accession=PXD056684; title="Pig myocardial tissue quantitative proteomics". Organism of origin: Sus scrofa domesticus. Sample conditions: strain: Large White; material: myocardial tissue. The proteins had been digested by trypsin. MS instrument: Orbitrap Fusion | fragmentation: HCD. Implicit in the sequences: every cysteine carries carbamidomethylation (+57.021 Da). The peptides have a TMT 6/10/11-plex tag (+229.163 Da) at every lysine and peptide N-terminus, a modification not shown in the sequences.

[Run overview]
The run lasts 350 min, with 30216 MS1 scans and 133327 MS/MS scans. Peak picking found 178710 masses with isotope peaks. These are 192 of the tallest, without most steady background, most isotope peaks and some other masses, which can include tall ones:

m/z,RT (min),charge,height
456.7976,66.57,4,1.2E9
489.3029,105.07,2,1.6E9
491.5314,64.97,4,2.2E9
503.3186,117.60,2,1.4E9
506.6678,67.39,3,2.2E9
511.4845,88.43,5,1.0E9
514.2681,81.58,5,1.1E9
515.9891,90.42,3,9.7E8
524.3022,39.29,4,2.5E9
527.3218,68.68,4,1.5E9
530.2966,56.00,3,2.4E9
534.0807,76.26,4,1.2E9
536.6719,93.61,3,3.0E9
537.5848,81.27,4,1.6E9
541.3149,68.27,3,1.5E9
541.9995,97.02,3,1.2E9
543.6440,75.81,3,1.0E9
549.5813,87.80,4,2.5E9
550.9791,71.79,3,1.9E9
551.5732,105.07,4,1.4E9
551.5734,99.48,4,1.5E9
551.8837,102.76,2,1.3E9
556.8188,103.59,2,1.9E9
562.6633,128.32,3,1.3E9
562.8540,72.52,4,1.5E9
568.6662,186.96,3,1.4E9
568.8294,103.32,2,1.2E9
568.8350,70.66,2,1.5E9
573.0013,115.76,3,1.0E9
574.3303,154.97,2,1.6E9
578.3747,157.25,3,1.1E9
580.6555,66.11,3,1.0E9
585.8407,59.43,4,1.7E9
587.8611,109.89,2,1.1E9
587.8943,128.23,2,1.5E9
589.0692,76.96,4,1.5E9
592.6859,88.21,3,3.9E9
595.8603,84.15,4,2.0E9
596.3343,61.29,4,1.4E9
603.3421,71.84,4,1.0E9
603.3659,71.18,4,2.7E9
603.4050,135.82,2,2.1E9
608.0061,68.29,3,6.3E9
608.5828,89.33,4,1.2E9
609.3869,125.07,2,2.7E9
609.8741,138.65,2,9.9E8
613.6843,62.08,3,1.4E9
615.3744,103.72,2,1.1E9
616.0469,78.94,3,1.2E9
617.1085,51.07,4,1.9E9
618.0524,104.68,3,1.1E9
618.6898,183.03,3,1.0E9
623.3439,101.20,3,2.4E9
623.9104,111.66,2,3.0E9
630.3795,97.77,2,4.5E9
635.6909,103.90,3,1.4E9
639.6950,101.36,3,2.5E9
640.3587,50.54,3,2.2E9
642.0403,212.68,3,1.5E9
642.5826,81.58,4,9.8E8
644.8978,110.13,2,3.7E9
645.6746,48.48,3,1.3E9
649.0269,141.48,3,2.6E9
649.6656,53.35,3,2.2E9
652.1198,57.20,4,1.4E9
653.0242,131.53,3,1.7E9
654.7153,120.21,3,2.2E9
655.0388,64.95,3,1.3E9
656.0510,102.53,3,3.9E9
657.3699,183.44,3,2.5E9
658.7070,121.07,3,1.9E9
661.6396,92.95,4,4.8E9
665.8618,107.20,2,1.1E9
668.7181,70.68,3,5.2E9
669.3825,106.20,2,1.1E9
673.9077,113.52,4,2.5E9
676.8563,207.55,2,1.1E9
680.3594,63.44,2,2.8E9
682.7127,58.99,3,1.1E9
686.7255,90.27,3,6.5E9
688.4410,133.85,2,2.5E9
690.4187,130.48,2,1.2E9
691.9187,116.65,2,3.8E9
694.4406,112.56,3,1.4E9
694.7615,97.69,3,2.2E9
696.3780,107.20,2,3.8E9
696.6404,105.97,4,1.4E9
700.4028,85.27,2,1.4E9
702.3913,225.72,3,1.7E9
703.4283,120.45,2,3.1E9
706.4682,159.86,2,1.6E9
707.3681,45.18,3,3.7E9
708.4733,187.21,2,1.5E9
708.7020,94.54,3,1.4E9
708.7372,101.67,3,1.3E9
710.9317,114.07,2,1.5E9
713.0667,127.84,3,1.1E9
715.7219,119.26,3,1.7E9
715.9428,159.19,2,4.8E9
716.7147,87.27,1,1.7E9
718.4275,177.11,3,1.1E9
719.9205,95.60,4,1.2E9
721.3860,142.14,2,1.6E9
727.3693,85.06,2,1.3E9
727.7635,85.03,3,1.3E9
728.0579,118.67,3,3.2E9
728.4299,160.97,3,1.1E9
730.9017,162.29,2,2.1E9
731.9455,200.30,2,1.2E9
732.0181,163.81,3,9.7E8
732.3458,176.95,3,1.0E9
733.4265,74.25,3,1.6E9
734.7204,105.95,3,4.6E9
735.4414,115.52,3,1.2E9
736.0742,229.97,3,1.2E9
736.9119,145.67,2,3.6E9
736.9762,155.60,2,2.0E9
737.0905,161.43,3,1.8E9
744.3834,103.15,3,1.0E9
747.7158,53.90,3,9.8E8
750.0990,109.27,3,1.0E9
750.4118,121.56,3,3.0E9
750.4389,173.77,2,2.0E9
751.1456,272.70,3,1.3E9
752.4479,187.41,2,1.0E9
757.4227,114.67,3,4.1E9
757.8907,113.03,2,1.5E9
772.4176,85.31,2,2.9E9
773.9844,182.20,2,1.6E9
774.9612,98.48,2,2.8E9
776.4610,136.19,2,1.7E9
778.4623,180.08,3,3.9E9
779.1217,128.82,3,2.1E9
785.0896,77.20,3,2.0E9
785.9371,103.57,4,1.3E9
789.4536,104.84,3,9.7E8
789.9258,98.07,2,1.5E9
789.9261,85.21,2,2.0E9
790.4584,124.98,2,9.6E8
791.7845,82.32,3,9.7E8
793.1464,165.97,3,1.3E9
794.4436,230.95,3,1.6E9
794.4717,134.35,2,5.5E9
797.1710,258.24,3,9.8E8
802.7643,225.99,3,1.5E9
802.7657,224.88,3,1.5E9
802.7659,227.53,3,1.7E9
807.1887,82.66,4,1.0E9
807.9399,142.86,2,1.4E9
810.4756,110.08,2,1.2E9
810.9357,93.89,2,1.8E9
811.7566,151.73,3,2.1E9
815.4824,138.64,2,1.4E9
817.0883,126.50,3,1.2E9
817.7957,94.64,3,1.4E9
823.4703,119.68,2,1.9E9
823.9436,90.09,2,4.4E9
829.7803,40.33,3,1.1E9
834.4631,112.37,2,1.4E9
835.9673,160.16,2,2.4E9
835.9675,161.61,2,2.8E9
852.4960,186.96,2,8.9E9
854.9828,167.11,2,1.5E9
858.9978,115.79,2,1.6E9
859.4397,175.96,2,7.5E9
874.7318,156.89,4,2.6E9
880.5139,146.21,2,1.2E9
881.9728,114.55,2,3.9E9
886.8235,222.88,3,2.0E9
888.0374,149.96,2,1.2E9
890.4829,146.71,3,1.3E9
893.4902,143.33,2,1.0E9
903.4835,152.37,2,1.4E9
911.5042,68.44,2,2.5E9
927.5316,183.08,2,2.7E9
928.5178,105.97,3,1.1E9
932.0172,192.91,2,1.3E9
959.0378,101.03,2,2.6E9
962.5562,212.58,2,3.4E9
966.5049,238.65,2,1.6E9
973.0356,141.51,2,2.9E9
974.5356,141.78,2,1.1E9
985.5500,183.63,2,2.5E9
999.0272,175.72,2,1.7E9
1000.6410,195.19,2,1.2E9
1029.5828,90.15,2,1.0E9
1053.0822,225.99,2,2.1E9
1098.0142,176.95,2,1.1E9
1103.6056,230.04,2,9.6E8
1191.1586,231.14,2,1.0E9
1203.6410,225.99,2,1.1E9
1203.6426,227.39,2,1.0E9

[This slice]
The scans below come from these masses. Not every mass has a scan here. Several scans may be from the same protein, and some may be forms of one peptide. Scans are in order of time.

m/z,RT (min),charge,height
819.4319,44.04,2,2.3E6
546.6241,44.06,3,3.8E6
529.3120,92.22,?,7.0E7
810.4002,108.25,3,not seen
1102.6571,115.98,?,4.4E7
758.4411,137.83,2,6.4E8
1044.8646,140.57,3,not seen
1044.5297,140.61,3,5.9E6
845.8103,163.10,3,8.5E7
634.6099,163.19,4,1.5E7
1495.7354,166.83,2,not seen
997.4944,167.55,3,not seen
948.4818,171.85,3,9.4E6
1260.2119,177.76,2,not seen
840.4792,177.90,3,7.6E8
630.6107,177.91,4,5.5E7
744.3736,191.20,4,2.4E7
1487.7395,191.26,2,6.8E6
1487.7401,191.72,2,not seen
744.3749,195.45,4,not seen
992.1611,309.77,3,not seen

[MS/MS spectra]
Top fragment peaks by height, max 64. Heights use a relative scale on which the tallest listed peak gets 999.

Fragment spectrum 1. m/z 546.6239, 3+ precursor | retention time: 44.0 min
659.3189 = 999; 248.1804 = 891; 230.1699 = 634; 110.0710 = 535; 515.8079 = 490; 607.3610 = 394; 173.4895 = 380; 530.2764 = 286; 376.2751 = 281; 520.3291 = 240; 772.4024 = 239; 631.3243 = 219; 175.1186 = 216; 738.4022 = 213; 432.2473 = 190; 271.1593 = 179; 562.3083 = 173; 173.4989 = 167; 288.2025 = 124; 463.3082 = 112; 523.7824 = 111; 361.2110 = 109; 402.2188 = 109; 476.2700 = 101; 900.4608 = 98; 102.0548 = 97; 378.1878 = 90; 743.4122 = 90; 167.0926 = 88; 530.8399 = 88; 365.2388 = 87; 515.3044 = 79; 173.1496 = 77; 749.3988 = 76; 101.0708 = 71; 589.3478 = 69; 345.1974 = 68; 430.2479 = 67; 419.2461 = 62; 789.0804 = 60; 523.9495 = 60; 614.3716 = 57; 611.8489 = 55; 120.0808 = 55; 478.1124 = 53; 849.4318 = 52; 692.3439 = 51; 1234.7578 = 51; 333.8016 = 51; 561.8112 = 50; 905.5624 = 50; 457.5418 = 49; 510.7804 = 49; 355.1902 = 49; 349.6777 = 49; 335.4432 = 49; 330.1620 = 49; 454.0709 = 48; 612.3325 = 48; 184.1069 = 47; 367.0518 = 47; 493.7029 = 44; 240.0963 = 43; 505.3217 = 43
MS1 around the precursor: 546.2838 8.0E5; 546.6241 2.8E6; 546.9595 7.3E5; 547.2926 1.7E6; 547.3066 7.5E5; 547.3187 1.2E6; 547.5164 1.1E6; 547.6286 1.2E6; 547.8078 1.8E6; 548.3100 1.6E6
Peaks accounted for: y1+ (376.2751), y2+ (463.3082), y3+ (520.3291), y4+ (607.3610), y5+ (738.4022), b1+ (345.1974), b2+ (402.2188), b3+ (530.2764), b4+ (659.3189), b5+ (772.4024), b6+ (900.4608), y4-H2O+ (589.3478), y6-NH3+ (849.4318), a4+ (631.3243), immonium Q (101.0708), immonium E (102.0548), intact tag (230.1699)
Top candidate: N[Deamidated]GQEIQMSGSK (firm, 99%)
Source protein: Myosin-binding protein C, cardiac-type (A0A8D0S2S8)

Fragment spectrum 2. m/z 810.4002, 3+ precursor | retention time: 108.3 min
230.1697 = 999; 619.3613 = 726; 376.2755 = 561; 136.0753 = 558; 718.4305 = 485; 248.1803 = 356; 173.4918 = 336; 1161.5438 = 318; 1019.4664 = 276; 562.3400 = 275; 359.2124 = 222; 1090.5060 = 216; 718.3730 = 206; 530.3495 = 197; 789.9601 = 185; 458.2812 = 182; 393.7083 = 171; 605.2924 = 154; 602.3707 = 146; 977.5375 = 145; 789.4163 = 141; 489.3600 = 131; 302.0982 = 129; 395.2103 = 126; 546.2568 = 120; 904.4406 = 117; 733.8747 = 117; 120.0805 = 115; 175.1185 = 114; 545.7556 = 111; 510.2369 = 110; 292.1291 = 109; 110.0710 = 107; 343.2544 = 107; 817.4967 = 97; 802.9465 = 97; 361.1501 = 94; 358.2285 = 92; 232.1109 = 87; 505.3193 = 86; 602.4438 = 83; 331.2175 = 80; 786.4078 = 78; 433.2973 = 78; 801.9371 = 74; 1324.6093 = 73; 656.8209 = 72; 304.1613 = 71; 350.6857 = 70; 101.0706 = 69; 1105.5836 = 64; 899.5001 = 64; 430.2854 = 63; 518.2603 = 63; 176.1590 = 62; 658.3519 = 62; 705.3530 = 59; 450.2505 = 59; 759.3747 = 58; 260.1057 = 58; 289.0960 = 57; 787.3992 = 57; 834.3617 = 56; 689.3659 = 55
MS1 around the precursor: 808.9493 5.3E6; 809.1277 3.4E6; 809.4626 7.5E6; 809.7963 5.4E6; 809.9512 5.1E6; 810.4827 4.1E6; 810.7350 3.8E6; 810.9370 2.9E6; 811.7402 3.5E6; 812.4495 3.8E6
Peaks accounted for: y1+ (376.2755), y2+ (505.3193), y3+ (562.3400), y4+ (619.3613), y5+ (718.4305), y6+ (817.4967), y7+ (977.5375), y8+ (1105.5836), b1+ (358.2285), b2+ (518.2603), b3+ (605.2924), b4+ (718.3730), b5+ (789.4163), b6+ (904.4406), b7+ (1019.4664), b8+ (1090.5060), b9+ (1161.5438), b10+ (1324.6093), int(CV-CO) (232.1109), int(CV) (260.1057), int(QC) (289.0960), int(YQ) (292.1291), int(ADD) (302.0982), immonium Q (101.0706), immonium Y (136.0753), intact tag (230.1697)
Top candidate: QCSLADDAAYQCVVGGEK (firm, 99%)
Source protein: Myosin-binding protein C, cardiac-type (A0A8D0S2S8)

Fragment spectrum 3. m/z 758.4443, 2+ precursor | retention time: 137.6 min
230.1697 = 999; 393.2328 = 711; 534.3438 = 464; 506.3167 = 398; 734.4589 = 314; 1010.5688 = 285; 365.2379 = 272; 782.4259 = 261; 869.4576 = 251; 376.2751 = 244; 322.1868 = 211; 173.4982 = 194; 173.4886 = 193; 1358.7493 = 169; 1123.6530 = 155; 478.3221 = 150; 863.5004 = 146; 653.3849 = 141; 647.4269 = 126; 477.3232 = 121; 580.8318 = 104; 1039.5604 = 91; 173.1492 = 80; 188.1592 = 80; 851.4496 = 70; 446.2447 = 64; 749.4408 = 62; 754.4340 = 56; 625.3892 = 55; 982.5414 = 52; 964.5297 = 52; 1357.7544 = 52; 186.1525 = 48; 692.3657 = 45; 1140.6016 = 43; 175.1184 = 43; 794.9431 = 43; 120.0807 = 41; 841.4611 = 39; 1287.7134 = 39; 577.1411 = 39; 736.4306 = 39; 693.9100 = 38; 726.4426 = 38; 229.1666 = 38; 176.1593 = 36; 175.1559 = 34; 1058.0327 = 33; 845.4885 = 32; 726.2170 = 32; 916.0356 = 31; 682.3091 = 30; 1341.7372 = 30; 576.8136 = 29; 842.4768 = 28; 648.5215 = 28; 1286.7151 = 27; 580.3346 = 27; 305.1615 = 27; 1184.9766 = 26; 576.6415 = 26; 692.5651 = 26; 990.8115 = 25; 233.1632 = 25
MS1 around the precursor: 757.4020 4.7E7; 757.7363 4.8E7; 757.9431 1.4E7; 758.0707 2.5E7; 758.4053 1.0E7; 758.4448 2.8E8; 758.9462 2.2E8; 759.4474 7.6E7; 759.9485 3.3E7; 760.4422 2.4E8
Peaks accounted for: y1+ (376.2751), y2+ (477.3232), y3+ (534.3438), y4+ (647.4269), y5+ (734.4589), y6+ (863.5004), y7+ (1010.5688), y8+ (1123.6530), b1+ (393.2328), b2+ (506.3167), b3+ (653.3849), b4+ (782.4259), b5+ (869.4576), b6+ (982.5414), b7+ (1039.5604), b8+ (1140.6016), y6-H2O+ (845.4885), b5-H2O+ (851.4496), b6-H2O+ (964.5297), a1+ (365.2379), a2+ (478.3221), a3+ (625.3892), a4+ (754.4340), a5+ (841.4611), precursor-H2O++ (749.4408), immonium F (120.0807), intact tag (230.1697)
Top candidate: YIFESIGTK (firm, 99%)
Source protein: Myosin-binding protein C, cardiac-type (A0A8D0S2S8)

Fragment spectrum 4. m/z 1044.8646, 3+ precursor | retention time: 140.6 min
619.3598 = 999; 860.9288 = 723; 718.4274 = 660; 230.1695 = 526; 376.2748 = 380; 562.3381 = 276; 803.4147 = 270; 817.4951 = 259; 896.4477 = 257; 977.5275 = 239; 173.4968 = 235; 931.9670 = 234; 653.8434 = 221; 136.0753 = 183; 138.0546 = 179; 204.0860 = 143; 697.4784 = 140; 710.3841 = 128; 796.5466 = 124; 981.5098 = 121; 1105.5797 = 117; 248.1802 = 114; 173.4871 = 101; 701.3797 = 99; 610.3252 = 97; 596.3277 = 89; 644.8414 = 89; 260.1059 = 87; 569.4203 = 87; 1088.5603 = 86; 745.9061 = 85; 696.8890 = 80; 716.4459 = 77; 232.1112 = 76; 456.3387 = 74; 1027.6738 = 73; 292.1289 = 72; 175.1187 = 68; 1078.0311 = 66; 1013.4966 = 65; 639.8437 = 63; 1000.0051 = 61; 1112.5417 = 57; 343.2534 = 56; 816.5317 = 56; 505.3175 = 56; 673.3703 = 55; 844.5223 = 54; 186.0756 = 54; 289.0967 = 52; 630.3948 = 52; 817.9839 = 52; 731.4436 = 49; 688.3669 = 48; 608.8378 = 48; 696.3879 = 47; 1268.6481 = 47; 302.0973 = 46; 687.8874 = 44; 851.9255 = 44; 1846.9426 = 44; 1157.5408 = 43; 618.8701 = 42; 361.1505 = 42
Peaks accounted for: y1+ (376.2748), y2+ (505.3175), y3+ (562.3381), y4+ (619.3598), y5+ (718.4274), y6+ (817.4951), y7+ (977.5275), y8+ (1105.5797), y9+ (1268.6481), b3+ (630.3948), b4+ (731.4436), b5+ (844.5223), b8++ (610.3252), b9++ (653.8434), b10++ (710.3841), b11++ (745.9061), b12++ (803.4147), b13++ (860.9288), b14++ (896.4477), b15++ (931.9670), b16++ (1013.4966), b18++ (1157.5408), y8-NH3+ (1088.5603), b9-H2O++ (644.8414), b10-H2O++ (701.3797), b13-H2O++ (851.9255), a5+ (816.5317), int(CV-CO) (232.1112), int(CV) (260.1059), int(QC) (289.0967), int(YQ) (292.1289), int(ADD) (302.0973), int(CSL) (361.1505), immonium Y (136.0753), intact tag (230.1695)
Top candidate: RMLTISQCSLADDAAYQCVVGGEK at M+2 (firm, 99%)
Source protein: Myosin-binding protein C, cardiac-type (A0A8D0S2S8)

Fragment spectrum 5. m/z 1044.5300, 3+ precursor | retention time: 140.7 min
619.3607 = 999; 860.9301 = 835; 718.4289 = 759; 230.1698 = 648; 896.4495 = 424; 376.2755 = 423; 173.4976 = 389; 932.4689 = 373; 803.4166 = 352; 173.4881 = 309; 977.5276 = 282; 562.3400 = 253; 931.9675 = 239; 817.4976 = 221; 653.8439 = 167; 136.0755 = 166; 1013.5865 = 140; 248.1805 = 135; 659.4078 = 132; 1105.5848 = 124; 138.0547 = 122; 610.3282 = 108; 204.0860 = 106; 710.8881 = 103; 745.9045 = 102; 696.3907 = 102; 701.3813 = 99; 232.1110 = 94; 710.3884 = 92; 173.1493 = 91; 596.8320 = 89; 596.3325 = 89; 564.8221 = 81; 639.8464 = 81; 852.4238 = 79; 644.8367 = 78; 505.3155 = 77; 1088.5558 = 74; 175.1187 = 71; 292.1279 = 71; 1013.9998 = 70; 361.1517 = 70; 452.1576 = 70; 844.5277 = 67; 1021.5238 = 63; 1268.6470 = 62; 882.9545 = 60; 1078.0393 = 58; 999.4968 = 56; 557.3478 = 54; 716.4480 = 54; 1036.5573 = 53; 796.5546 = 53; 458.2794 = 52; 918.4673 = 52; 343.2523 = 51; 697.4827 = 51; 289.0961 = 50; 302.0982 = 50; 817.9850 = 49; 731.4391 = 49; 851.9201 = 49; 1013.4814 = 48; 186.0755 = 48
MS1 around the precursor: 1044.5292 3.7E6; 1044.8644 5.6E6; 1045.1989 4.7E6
Peaks accounted for: y1+ (376.2755), y2+ (505.3155), y3+ (562.3400), y4+ (619.3607), y5+ (718.4289), y6+ (817.4976), y7+ (977.5276), y8+ (1105.5848), y9+ (1268.6470), b4+ (731.4391), b5+ (844.5277), b8++ (610.3282), b9++ (653.8439), b10++ (710.3884), b11++ (745.9045), b12++ (803.4166), b13++ (860.9301), b14++ (896.4495), b15++ (931.9675), y8-NH3+ (1088.5558), b9-H2O++ (644.8367), b10-H2O++ (701.3813), b13-H2O++ (851.9201), b13-NH3++ (852.4238), int(QC) (289.0961), int(YQ) (292.1279), int(ADD) (302.0982), int(CSL) (361.1517), int(YQC) (452.1576), immonium Y (136.0755), intact tag (230.1698), b10++ isotope (710.8881), b15++ isotope (932.4689)
Top candidate: RMLTISQCSLADDAAYQCVVGGEK at M+1 (firm, 99%)
Source protein: Myosin-binding protein C, cardiac-type (A0A8D0S2S8)

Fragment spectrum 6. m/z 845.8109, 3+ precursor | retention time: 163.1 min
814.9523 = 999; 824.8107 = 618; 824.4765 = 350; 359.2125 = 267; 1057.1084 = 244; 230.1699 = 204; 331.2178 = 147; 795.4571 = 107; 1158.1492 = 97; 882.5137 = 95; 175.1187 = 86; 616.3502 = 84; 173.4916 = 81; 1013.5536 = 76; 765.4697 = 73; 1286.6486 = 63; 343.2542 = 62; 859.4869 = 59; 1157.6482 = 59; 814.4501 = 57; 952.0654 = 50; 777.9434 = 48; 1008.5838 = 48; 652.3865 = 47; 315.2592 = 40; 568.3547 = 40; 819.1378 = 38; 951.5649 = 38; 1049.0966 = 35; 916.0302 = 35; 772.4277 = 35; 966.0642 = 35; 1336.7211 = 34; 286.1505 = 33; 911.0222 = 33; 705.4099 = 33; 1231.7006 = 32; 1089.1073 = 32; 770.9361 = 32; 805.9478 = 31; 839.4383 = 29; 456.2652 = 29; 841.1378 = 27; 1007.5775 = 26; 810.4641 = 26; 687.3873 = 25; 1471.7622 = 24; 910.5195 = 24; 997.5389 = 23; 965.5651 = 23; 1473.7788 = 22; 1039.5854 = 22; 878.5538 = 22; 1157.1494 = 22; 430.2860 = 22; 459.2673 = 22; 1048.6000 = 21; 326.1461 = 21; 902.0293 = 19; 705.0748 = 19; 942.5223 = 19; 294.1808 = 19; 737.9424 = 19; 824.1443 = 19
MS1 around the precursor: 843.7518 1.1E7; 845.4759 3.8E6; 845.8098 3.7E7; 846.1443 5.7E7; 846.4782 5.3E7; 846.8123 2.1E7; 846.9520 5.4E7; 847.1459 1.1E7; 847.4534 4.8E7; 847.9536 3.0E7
Peaks accounted for: y1+ (175.1187), y4+ (459.2673), y16++ (942.5223), y19++ (1089.1073), b1+ (359.2125), b2+ (456.2652), b4+ (652.3865), b5+ (765.4697), b6+ (878.5538), b8++ (568.3547), b11++ (737.9424), b12++ (795.4571), b13++ (859.4869), b14++ (916.0302), b15++ (965.5651), y2-NH3+ (286.1505), y8-CH4SO+ (882.5137), y9-CH4SO+ (997.5389), y11-NH3+ (1286.6486), y12-CH4SO+ (1336.7211), y16-CH4SO++ (910.5195), y19-CH4SO++ (1057.1084), a1+ (331.2178), precursor-CH4SO+++ (824.4765), int(PPV) (294.1808), intact tag (230.1699), precursor-CH4SO+++ isotope (824.8107), y16-CH4SO++ isotope (911.0222), b15++ isotope (966.0642)
Top candidate: EPPVLITRPLEDQLVM[Oxidation]VGQR (firm, 99%)
Source protein: Myosin-binding protein C, cardiac-type (A0A8D0S2S8)

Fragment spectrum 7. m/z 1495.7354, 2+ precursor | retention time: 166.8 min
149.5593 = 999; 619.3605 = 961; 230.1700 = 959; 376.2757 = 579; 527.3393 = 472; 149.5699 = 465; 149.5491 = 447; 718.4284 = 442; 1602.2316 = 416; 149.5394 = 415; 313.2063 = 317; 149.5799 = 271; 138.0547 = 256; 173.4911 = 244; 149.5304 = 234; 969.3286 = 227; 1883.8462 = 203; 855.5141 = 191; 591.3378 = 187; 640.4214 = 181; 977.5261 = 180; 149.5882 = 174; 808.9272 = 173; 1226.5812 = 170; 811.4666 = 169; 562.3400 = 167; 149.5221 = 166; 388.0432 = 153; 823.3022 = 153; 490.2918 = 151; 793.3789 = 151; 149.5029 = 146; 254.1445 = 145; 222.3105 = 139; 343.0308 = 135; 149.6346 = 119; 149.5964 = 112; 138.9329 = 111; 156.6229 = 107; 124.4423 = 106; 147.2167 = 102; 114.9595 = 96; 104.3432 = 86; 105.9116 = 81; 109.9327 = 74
Against scan 2, the neutral mass is about 561.28 Da heavier. The peaks in common include that scan's y1+, y3+, y4+, y5+ and y7+.
Peaks accounted for: y1+ (376.2757), y3+ (562.3400), y4+ (619.3605), y5+ (718.4284), y7+ (977.5261), b2+ (490.2918), b3+ (591.3378), b3-CH4SO+ (527.3393), b4-CH4SO+ (640.4214), b6-CH4SO+ (855.5141), intact tag (230.1700)
Top candidate: M[Oxidation]LTISQCSLADDAAYQCVVGGEK (good, 90%)
Source protein: Myosin-binding protein C, cardiac-type (A0A8D0S2S8)

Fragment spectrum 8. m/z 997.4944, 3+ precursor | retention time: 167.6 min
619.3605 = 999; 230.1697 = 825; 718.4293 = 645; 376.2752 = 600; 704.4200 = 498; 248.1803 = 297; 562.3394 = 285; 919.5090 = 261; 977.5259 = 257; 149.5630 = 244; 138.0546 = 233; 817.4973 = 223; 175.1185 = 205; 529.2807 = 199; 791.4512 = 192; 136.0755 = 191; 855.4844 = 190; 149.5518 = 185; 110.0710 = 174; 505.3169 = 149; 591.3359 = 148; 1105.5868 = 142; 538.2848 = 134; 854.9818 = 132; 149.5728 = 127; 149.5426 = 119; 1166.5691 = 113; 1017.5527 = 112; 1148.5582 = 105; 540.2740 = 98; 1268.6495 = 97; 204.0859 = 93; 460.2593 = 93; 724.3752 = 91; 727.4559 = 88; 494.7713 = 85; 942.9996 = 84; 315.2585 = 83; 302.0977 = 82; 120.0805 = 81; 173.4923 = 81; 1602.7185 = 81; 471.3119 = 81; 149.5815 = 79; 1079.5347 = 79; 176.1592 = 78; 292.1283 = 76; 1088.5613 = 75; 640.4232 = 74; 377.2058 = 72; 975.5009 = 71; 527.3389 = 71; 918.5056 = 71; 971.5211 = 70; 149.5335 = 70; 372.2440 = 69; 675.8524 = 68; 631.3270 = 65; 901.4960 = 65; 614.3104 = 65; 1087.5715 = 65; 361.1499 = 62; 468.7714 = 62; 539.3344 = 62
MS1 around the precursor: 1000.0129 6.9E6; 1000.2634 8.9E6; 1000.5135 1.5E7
The same neutral mass as scan 7, at another charge. Shared peaks include scan 7's b3+, y1+, y3+, y4+, y5+ and y7+.
Peaks accounted for: y1+ (376.2752), y2+ (505.3169), y3+ (562.3394), y4+ (619.3605), y5+ (718.4293), y6+ (817.4973), y7+ (977.5259), y8+ (1105.5868), y9+ (1268.6495), b1+ (377.2058), b3+ (591.3359), b4+ (704.4200), b5+ (791.4512), b6+ (919.5090), b7+ (1079.5347), b8+ (1166.5691), y8-H2O+ (1087.5715), y8-NH3+ (1088.5613), b3-CH4SO+ (527.3389), b4-CH4SO+ (640.4232), b5-CH4SO+ (727.4559), b6-H2O+ (901.4960), b8-H2O+ (1148.5582), int(YQ) (292.1283), int(ADD) (302.0977), immonium Y (136.0755), intact tag (230.1697)
Top candidate: M[Oxidation]LTISQCSLADDAAYQCVVGGEK (firm, 99%)
Source protein: Myosin-binding protein C, cardiac-type (A0A8D0S2S8)

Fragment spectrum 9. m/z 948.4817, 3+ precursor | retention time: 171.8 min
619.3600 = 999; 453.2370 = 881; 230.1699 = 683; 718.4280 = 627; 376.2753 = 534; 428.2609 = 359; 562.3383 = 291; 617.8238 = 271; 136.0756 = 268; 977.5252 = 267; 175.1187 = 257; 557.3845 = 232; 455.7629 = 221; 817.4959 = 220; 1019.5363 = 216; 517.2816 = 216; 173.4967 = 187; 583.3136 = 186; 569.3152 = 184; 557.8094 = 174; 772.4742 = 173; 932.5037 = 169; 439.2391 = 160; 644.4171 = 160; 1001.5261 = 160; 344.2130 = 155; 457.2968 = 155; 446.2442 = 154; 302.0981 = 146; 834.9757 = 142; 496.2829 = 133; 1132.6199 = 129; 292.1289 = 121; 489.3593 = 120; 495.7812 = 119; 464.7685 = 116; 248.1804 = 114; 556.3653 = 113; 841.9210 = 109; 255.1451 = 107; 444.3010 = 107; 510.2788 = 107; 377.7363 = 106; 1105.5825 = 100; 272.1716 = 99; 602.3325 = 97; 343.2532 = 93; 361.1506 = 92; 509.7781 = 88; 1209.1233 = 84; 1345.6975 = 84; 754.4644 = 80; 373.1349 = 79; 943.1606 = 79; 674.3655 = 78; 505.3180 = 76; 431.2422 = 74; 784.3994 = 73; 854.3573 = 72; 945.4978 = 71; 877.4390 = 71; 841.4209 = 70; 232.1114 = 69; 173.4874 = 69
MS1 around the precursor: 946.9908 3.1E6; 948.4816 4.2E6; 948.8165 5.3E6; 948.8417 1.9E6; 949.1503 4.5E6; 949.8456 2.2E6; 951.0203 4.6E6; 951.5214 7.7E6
Relative to scan 2, this peptide measures about 414.24 Da heavier. The peaks in common include scan 2's y1+, y2+, y3+, y4+, y5+, y6+, y7+ and y8+. Moved by the same mass: that scan's b1+ to 772.4742 (b5+ here), b2+ to 932.5037 (b6+ here), b3+ to 1019.5363 (b7+ here), b4+ to 1132.6199 (b8+ here).
Peaks accounted for: y1+ (376.2753), y2+ (505.3180), y3+ (562.3383), y4+ (619.3600), y5+ (718.4280), y6+ (817.4959), y7+ (977.5252), y8+ (1105.5825), b1+ (343.2532), b2+ (444.3010), b3+ (557.3845), b4+ (644.4171), b5+ (772.4742), b6+ (932.5037), b7+ (1019.5363), b8+ (1132.6199), y4-NH3+ (602.3325), b5-H2O+ (754.4644), b7-H2O+ (1001.5261), int(YQ) (292.1289), int(ADD) (302.0981), int(CSL) (361.1506), int(ADDA) (373.1349), immonium Y (136.0756), intact tag (230.1699)
Top candidate: LTISQCSLADDAAYQCVVGGEK (firm, 99%)
Source protein: Myosin-binding protein C, cardiac-type (A0A8D0S2S8)

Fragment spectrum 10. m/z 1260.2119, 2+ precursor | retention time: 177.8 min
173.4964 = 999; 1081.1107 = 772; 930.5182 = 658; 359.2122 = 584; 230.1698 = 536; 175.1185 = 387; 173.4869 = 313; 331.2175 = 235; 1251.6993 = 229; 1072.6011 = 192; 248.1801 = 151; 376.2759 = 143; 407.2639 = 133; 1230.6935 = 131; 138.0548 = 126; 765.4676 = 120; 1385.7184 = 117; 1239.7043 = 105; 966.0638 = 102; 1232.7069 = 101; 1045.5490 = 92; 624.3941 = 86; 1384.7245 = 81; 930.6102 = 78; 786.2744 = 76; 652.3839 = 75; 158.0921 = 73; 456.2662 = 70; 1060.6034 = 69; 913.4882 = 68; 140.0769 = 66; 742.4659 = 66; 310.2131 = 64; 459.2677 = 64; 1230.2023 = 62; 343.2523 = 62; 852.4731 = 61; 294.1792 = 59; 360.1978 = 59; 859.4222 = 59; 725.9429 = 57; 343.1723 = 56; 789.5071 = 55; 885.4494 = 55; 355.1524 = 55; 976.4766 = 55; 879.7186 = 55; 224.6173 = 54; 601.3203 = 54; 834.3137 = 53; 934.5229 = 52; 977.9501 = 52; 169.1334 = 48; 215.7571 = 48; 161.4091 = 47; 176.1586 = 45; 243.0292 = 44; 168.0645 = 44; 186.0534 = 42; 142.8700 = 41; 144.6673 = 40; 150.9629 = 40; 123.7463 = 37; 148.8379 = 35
Relative to scan 6, the neutral mass is about 16.00 Da lighter. Shared peaks include scan 6's b1+, b2+, b4+, b5+, y1+ and y4+. Moved by the same mass, divided by the ion's charge: scan 6's y16++ to 934.5229, y19++ to 1081.1107.
Peaks accounted for: y1+ (175.1185), y3+ (360.1978), y4+ (459.2677), y8+ (930.5182), y9+ (1045.5490), y12+ (1384.7245), y16++ (934.5229), y19++ (1081.1107), b1+ (359.2122), b2+ (456.2662), b4+ (652.3839), b5+ (765.4676), y1-NH3+ (158.0921), y3-NH3+ (343.1723), y8-NH3+ (913.4882), y19-NH3++ (1072.6011), a1+ (331.2175), a4+ (624.3941), precursor-NH3++ (1251.6993), int(PPV) (294.1792), int(PVL) (310.2131), int(PPVL) (407.2639), intact tag (230.1698), y12+ isotope (1385.7184)
Top candidate: EPPVLITRPLEDQLVMVGQR (firm, 99%)
Source protein: Myosin-binding protein C, cardiac-type (A0A8D0S2S8)

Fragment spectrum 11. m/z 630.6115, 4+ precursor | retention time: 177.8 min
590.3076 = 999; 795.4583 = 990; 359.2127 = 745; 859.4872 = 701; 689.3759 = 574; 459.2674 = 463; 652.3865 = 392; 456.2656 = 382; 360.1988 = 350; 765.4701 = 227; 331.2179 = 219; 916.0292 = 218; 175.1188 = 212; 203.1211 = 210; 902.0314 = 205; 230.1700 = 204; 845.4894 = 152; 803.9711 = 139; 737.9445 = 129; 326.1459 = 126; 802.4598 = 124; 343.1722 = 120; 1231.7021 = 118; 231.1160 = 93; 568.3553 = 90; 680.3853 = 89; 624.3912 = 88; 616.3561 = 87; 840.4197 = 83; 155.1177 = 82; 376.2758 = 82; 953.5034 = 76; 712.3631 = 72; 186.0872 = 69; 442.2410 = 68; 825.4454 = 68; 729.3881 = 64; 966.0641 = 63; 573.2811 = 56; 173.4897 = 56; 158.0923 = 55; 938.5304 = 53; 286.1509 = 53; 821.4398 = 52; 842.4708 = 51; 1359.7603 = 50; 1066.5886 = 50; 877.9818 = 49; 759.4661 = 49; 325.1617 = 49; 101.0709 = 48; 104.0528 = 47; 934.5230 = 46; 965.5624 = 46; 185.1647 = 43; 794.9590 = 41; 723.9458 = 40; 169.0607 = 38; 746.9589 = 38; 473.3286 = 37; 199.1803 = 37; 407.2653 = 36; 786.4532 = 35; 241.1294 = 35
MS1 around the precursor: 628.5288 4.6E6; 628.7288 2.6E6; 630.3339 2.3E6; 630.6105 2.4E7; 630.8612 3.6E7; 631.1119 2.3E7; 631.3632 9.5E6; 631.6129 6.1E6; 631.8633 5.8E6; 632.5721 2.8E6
The same neutral mass as scan 10, in a different charge state and at about the same time. Recurring here: scan 10's b1+, b2+, b4+, b5+, y1+, y3+, y4+ and y16++.
Peaks accounted for: y1+ (175.1188), y3+ (360.1988), y4+ (459.2674), y5+ (590.3076), y6+ (689.3759), y7+ (802.4598), y14++ (821.4398), y15++ (877.9818), y16++ (934.5230), b1+ (359.2127), b2+ (456.2656), b4+ (652.3865), b5+ (765.4701), b8++ (568.3553), b11++ (737.9445), b12++ (795.4583), b13++ (859.4872), b14++ (916.0292), b15++ (965.5624), y1-NH3+ (158.0923), y2-NH3+ (286.1509), y3-NH3+ (343.1722), y4-NH3+ (442.2410), y5-NH3+ (573.2811), b12-H2O++ (786.4532), a1+ (331.2179), a4+ (624.3912), int(GQ) (186.0872), int(VM-CO) (203.1211), int(VM) (231.1160), int(PPVL) (407.2653), immonium Q (101.0709), immonium M (104.0528), intact tag (230.1700), b15++ isotope (966.0641)
Top candidate: EPPVLITRPLEDQLVMVGQR (firm, 99%)
Source protein: Myosin-binding protein C, cardiac-type (A0A8D0S2S8)

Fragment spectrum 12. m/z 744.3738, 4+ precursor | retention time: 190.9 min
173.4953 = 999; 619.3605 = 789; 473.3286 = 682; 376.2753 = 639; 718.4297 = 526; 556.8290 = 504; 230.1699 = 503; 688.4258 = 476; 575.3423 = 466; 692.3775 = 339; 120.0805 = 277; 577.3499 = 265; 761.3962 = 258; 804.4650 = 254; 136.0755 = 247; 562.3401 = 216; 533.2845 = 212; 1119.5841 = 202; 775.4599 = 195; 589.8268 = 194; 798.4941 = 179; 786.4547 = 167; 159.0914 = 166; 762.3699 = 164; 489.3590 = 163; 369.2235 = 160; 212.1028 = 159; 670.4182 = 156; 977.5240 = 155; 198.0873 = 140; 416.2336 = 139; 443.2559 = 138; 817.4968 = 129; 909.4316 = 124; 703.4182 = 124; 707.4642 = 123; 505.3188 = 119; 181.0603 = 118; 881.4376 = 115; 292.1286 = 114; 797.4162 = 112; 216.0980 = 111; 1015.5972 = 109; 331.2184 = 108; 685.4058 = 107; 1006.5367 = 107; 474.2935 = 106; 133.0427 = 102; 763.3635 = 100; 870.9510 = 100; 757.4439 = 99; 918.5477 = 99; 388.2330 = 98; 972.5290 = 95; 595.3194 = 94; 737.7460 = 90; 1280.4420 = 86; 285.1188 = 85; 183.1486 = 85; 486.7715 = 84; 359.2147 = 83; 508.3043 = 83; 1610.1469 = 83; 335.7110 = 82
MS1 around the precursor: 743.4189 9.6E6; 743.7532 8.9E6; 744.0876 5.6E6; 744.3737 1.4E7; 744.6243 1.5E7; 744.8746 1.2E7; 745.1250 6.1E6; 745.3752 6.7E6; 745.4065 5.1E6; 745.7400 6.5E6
Against scan 7, the neutral mass is about 15.99 Da lighter. The peaks in common include scan 7's y1+, y3+, y4+, y5+ and y7+. Shifted by that mass: scan 7's b2+ to 474.2935, b3+ to 575.3423.
Peaks accounted for: y1+ (376.2753), y2+ (505.3188), y3+ (562.3401), y4+ (619.3605), y5+ (718.4297), y6+ (817.4968), y7+ (977.5240), b2+ (474.2935), b3+ (575.3423), b4+ (688.4258), b5+ (775.4599), b4-H2O+ (670.4182), b5-H2O+ (757.4439), immonium C(cam) (133.0427), immonium Y (136.0755), intact tag (230.1699)
Top candidate: MLTISQCSLADDAAYQCVVGGEK (firm, 99%)
Source protein: Myosin-binding protein C, cardiac-type (A0A8D0S2S8)

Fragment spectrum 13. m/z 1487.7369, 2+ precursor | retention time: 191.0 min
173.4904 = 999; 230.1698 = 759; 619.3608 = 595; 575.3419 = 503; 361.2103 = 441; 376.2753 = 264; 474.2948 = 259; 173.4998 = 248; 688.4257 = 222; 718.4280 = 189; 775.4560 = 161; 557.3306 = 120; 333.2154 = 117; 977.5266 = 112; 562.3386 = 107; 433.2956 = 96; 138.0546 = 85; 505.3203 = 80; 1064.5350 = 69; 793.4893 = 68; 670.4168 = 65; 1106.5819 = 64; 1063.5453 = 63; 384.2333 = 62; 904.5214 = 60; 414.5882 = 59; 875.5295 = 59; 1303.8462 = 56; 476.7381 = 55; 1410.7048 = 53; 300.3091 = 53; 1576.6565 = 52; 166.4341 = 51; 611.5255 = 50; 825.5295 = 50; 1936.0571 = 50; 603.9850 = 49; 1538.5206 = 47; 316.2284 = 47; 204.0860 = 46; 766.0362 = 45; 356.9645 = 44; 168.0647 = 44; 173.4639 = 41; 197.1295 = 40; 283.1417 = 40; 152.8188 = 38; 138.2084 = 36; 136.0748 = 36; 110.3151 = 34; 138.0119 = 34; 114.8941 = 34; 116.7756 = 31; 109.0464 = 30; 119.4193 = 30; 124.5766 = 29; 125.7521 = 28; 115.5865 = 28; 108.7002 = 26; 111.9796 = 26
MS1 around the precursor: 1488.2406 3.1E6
Same neutral mass as scan 12, at another charge and at about the same time. Recurring here: that scan's b4+, b5+, y1+, y2+, y3+, y4+, y5+ and y7+.
Peaks accounted for: y1+ (376.2753), y2+ (505.3203), y3+ (562.3386), y4+ (619.3608), y5+ (718.4280), y7+ (977.5266), b1+ (361.2103), b2+ (474.2948), b3+ (575.3419), b4+ (688.4257), b5+ (775.4560), b7+ (1063.5453), b3-H2O+ (557.3306), b4-H2O+ (670.4168), a1+ (333.2154), immonium Y (136.0748), intact tag (230.1698)
Top candidate: MLTISQCSLADDAAYQCVVGGEK (firm, 99%)
Source protein: Myosin-binding protein C, cardiac-type (A0A8D0S2S8)

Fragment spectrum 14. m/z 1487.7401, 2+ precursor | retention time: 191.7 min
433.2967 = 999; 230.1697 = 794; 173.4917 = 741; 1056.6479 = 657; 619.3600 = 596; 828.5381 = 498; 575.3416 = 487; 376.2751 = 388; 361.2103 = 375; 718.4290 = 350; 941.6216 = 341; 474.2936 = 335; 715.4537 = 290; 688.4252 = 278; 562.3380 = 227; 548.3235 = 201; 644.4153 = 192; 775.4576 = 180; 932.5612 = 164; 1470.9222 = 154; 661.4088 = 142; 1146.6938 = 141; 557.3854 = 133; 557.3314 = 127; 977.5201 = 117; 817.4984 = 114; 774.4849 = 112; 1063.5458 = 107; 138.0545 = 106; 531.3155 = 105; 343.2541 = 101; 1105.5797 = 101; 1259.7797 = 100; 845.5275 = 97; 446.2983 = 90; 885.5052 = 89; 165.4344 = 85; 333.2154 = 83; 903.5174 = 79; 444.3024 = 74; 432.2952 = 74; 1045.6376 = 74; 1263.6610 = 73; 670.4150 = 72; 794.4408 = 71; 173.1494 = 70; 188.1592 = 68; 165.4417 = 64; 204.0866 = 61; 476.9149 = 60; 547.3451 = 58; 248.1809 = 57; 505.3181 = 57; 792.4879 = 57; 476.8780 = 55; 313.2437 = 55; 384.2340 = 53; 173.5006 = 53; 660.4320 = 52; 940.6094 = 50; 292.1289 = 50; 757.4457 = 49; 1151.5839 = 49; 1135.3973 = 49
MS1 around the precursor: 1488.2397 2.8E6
The same neutral mass as scan 12, at another charge. Shared peaks include scan 12's b5+, y1+, y2+, y3+, y4+, y5+, y6+ and y7+.
Peaks accounted for: y1+ (376.2751), y2+ (505.3181), y3+ (562.3380), y4+ (619.3600), y5+ (718.4290), y6+ (817.4984), y7+ (977.5201), y8+ (1105.5797), b1+ (361.2103), b2+ (474.2936), b3+ (575.3416), b4+ (688.4252), b5+ (775.4576), b6+ (903.5174), b7+ (1063.5458), b9+ (1263.6610), b3-H2O+ (557.3314), b4-H2O+ (670.4150), b5-H2O+ (757.4457), b6-H2O+ (885.5052), a1+ (333.2154), a2+ (446.2983), a3+ (547.3451), a4+ (660.4320), intact tag (230.1697)
Top candidate: MLTISQCSLADDAAYQCVVGGEK (firm, 99%)
Source protein: Myosin-binding protein C, cardiac-type (A0A8D0S2S8)

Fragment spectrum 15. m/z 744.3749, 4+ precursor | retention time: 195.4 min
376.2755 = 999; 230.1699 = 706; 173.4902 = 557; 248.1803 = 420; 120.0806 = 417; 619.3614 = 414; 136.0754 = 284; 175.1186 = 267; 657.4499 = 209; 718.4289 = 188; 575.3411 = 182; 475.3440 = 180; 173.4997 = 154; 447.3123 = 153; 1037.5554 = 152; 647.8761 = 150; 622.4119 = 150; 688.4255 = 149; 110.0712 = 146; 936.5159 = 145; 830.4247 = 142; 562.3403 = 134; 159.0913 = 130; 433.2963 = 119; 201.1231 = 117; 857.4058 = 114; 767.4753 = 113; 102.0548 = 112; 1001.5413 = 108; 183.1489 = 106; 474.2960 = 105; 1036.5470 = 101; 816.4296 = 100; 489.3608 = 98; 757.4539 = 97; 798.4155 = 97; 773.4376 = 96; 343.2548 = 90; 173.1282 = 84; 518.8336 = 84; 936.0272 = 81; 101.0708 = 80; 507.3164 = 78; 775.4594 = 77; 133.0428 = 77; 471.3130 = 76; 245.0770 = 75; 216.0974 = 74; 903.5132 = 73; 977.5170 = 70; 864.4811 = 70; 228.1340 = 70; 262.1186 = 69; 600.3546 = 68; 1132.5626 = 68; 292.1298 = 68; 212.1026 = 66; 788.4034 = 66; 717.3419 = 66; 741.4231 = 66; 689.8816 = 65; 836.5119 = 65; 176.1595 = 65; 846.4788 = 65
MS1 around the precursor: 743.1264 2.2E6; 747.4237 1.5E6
Same precursor as scan 12, but 5 min later. Recurring here: scan 12's b3+, b4+, b5+, y1+, y3+, y4+, y5+ and y7+.
Peaks accounted for: y1+ (376.2755), y3+ (562.3403), y4+ (619.3614), y5+ (718.4289), y7+ (977.5170), b2+ (474.2960), b3+ (575.3411), b4+ (688.4255), b5+ (775.4594), b6+ (903.5132), b5-H2O+ (757.4539), b8-H2O+ (1132.5626), immonium Q (101.0708), immonium E (102.0548), immonium C(cam) (133.0428), immonium Y (136.0754), intact tag (230.1699)
Top candidate: MLTISQCSLADDAAYQCVVGGEK (good, 90%)
Source protein: Myosin-binding protein C, cardiac-type (A0A8D0S2S8)

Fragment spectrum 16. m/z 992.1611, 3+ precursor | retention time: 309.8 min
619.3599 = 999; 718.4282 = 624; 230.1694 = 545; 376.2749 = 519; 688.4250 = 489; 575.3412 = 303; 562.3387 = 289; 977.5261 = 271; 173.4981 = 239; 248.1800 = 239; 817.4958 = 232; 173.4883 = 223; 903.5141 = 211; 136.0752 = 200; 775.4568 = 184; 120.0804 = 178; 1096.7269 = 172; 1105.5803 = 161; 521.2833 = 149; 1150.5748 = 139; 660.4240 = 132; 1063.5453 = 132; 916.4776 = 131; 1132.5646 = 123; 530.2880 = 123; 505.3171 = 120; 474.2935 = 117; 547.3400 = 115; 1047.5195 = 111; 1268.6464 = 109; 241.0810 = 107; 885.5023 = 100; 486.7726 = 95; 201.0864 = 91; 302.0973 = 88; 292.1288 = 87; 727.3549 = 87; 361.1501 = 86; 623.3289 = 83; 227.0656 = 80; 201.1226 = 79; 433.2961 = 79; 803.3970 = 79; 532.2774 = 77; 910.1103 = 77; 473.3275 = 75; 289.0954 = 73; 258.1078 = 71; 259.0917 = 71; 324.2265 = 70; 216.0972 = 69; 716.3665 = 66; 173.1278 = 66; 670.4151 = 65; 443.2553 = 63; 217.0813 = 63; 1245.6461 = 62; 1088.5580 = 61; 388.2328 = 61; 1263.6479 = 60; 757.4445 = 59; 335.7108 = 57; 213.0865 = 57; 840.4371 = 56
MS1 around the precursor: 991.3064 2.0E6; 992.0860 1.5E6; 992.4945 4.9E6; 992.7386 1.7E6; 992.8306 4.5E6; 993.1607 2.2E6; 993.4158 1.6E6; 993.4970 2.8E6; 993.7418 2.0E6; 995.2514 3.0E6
Same neutral mass as scan 13, at another charge, but 119 min later. The peaks in common include that scan's b5+, b7+, y1+, y2+, y3+, y4+, y5+ and y7+.
Peaks accounted for: y1+ (376.2749), y2+ (505.3171), y3+ (562.3387), y4+ (619.3599), y5+ (718.4282), y6+ (817.4958), y7+ (977.5261), y8+ (1105.5803), y9+ (1268.6464), b2+ (474.2935), b3+ (575.3412), b4+ (688.4250), b5+ (775.4568), b6+ (903.5141), b7+ (1063.5453), b8+ (1150.5748), y8-NH3+ (1088.5580), b4-H2O+ (670.4151), b5-H2O+ (757.4445), b6-H2O+ (885.5023), b8-H2O+ (1132.5646), b9-H2O+ (1245.6461), int(IS-CO) (173.1278), int(IS) (201.1226), int(SQ) (216.0972), int(DAA) (258.1078), int(QC) (289.0954), int(YQ) (292.1288), int(ADD) (302.0973), int(CSL) (361.1501), immonium Y (136.0752), intact tag (230.1694)
Top candidate: MLTISQCSLADDAAYQCVVGGEK (firm, 99%)
Source protein: Myosin-binding protein C, cardiac-type (A0A8D0S2S8)

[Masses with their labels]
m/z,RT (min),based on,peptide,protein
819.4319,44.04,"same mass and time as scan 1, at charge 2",N[Deamidated]GQEIQMSGSK,"Myosin-binding protein C, cardiac-type (A0A8D0S2S8)"
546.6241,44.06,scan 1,N[Deamidated]GQEIQMSGSK,"Myosin-binding protein C, cardiac-type (A0A8D0S2S8)"
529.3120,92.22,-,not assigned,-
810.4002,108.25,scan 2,QCSLADDAAYQCVVGGEK,"Myosin-binding protein C, cardiac-type (A0A8D0S2S8)"
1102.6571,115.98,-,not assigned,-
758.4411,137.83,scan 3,YIFESIGTK,"Myosin-binding protein C, cardiac-type (A0A8D0S2S8)"
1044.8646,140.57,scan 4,RMLTISQCSLADDAAYQCVVGGEK at M+2,"Myosin-binding protein C, cardiac-type (A0A8D0S2S8)"
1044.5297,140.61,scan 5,RMLTISQCSLADDAAYQCVVGGEK at M+1,"Myosin-binding protein C, cardiac-type (A0A8D0S2S8)"
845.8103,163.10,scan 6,EPPVLITRPLEDQLVM[Oxidation]VGQR,"Myosin-binding protein C, cardiac-type (A0A8D0S2S8)"
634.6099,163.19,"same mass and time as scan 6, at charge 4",EPPVLITRPLEDQLVM[Oxidation]VGQR,"Myosin-binding protein C, cardiac-type (A0A8D0S2S8)"
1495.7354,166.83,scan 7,M[Oxidation]LTISQCSLADDAAYQCVVGGEK,"Myosin-binding protein C, cardiac-type (A0A8D0S2S8)"
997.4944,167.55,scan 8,M[Oxidation]LTISQCSLADDAAYQCVVGGEK,"Myosin-binding protein C, cardiac-type (A0A8D0S2S8)"
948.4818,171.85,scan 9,LTISQCSLADDAAYQCVVGGEK,"Myosin-binding protein C, cardiac-type (A0A8D0S2S8)"
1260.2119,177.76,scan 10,EPPVLITRPLEDQLVMVGQR,"Myosin-binding protein C, cardiac-type (A0A8D0S2S8)"
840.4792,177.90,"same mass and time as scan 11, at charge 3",EPPVLITRPLEDQLVMVGQR,"Myosin-binding protein C, cardiac-type (A0A8D0S2S8)"
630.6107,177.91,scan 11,EPPVLITRPLEDQLVMVGQR,"Myosin-binding protein C, cardiac-type (A0A8D0S2S8)"
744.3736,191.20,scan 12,MLTISQCSLADDAAYQCVVGGEK,"Myosin-binding protein C, cardiac-type (A0A8D0S2S8)"
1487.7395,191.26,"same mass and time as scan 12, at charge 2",MLTISQCSLADDAAYQCVVGGEK,"Myosin-binding protein C, cardiac-type (A0A8D0S2S8)"
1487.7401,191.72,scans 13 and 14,MLTISQCSLADDAAYQCVVGGEK,"Myosin-binding protein C, cardiac-type (A0A8D0S2S8)"
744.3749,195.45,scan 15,MLTISQCSLADDAAYQCVVGGEK,"Myosin-binding protein C, cardiac-type (A0A8D0S2S8)"
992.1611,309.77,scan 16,MLTISQCSLADDAAYQCVVGGEK,"Myosin-binding protein C, cardiac-type (A0A8D0S2S8)"

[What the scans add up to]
- Scans 1, 2, 3, 4, 5, 6, 7, 8, 9, 10, 11, 12, 13, 14, 15 and 16: 7 peptides of Myosin-binding protein C, cardiac-type (A0A8D0S2S8). These scans cover residues 397-440 and 449-468 of its 1274 residues.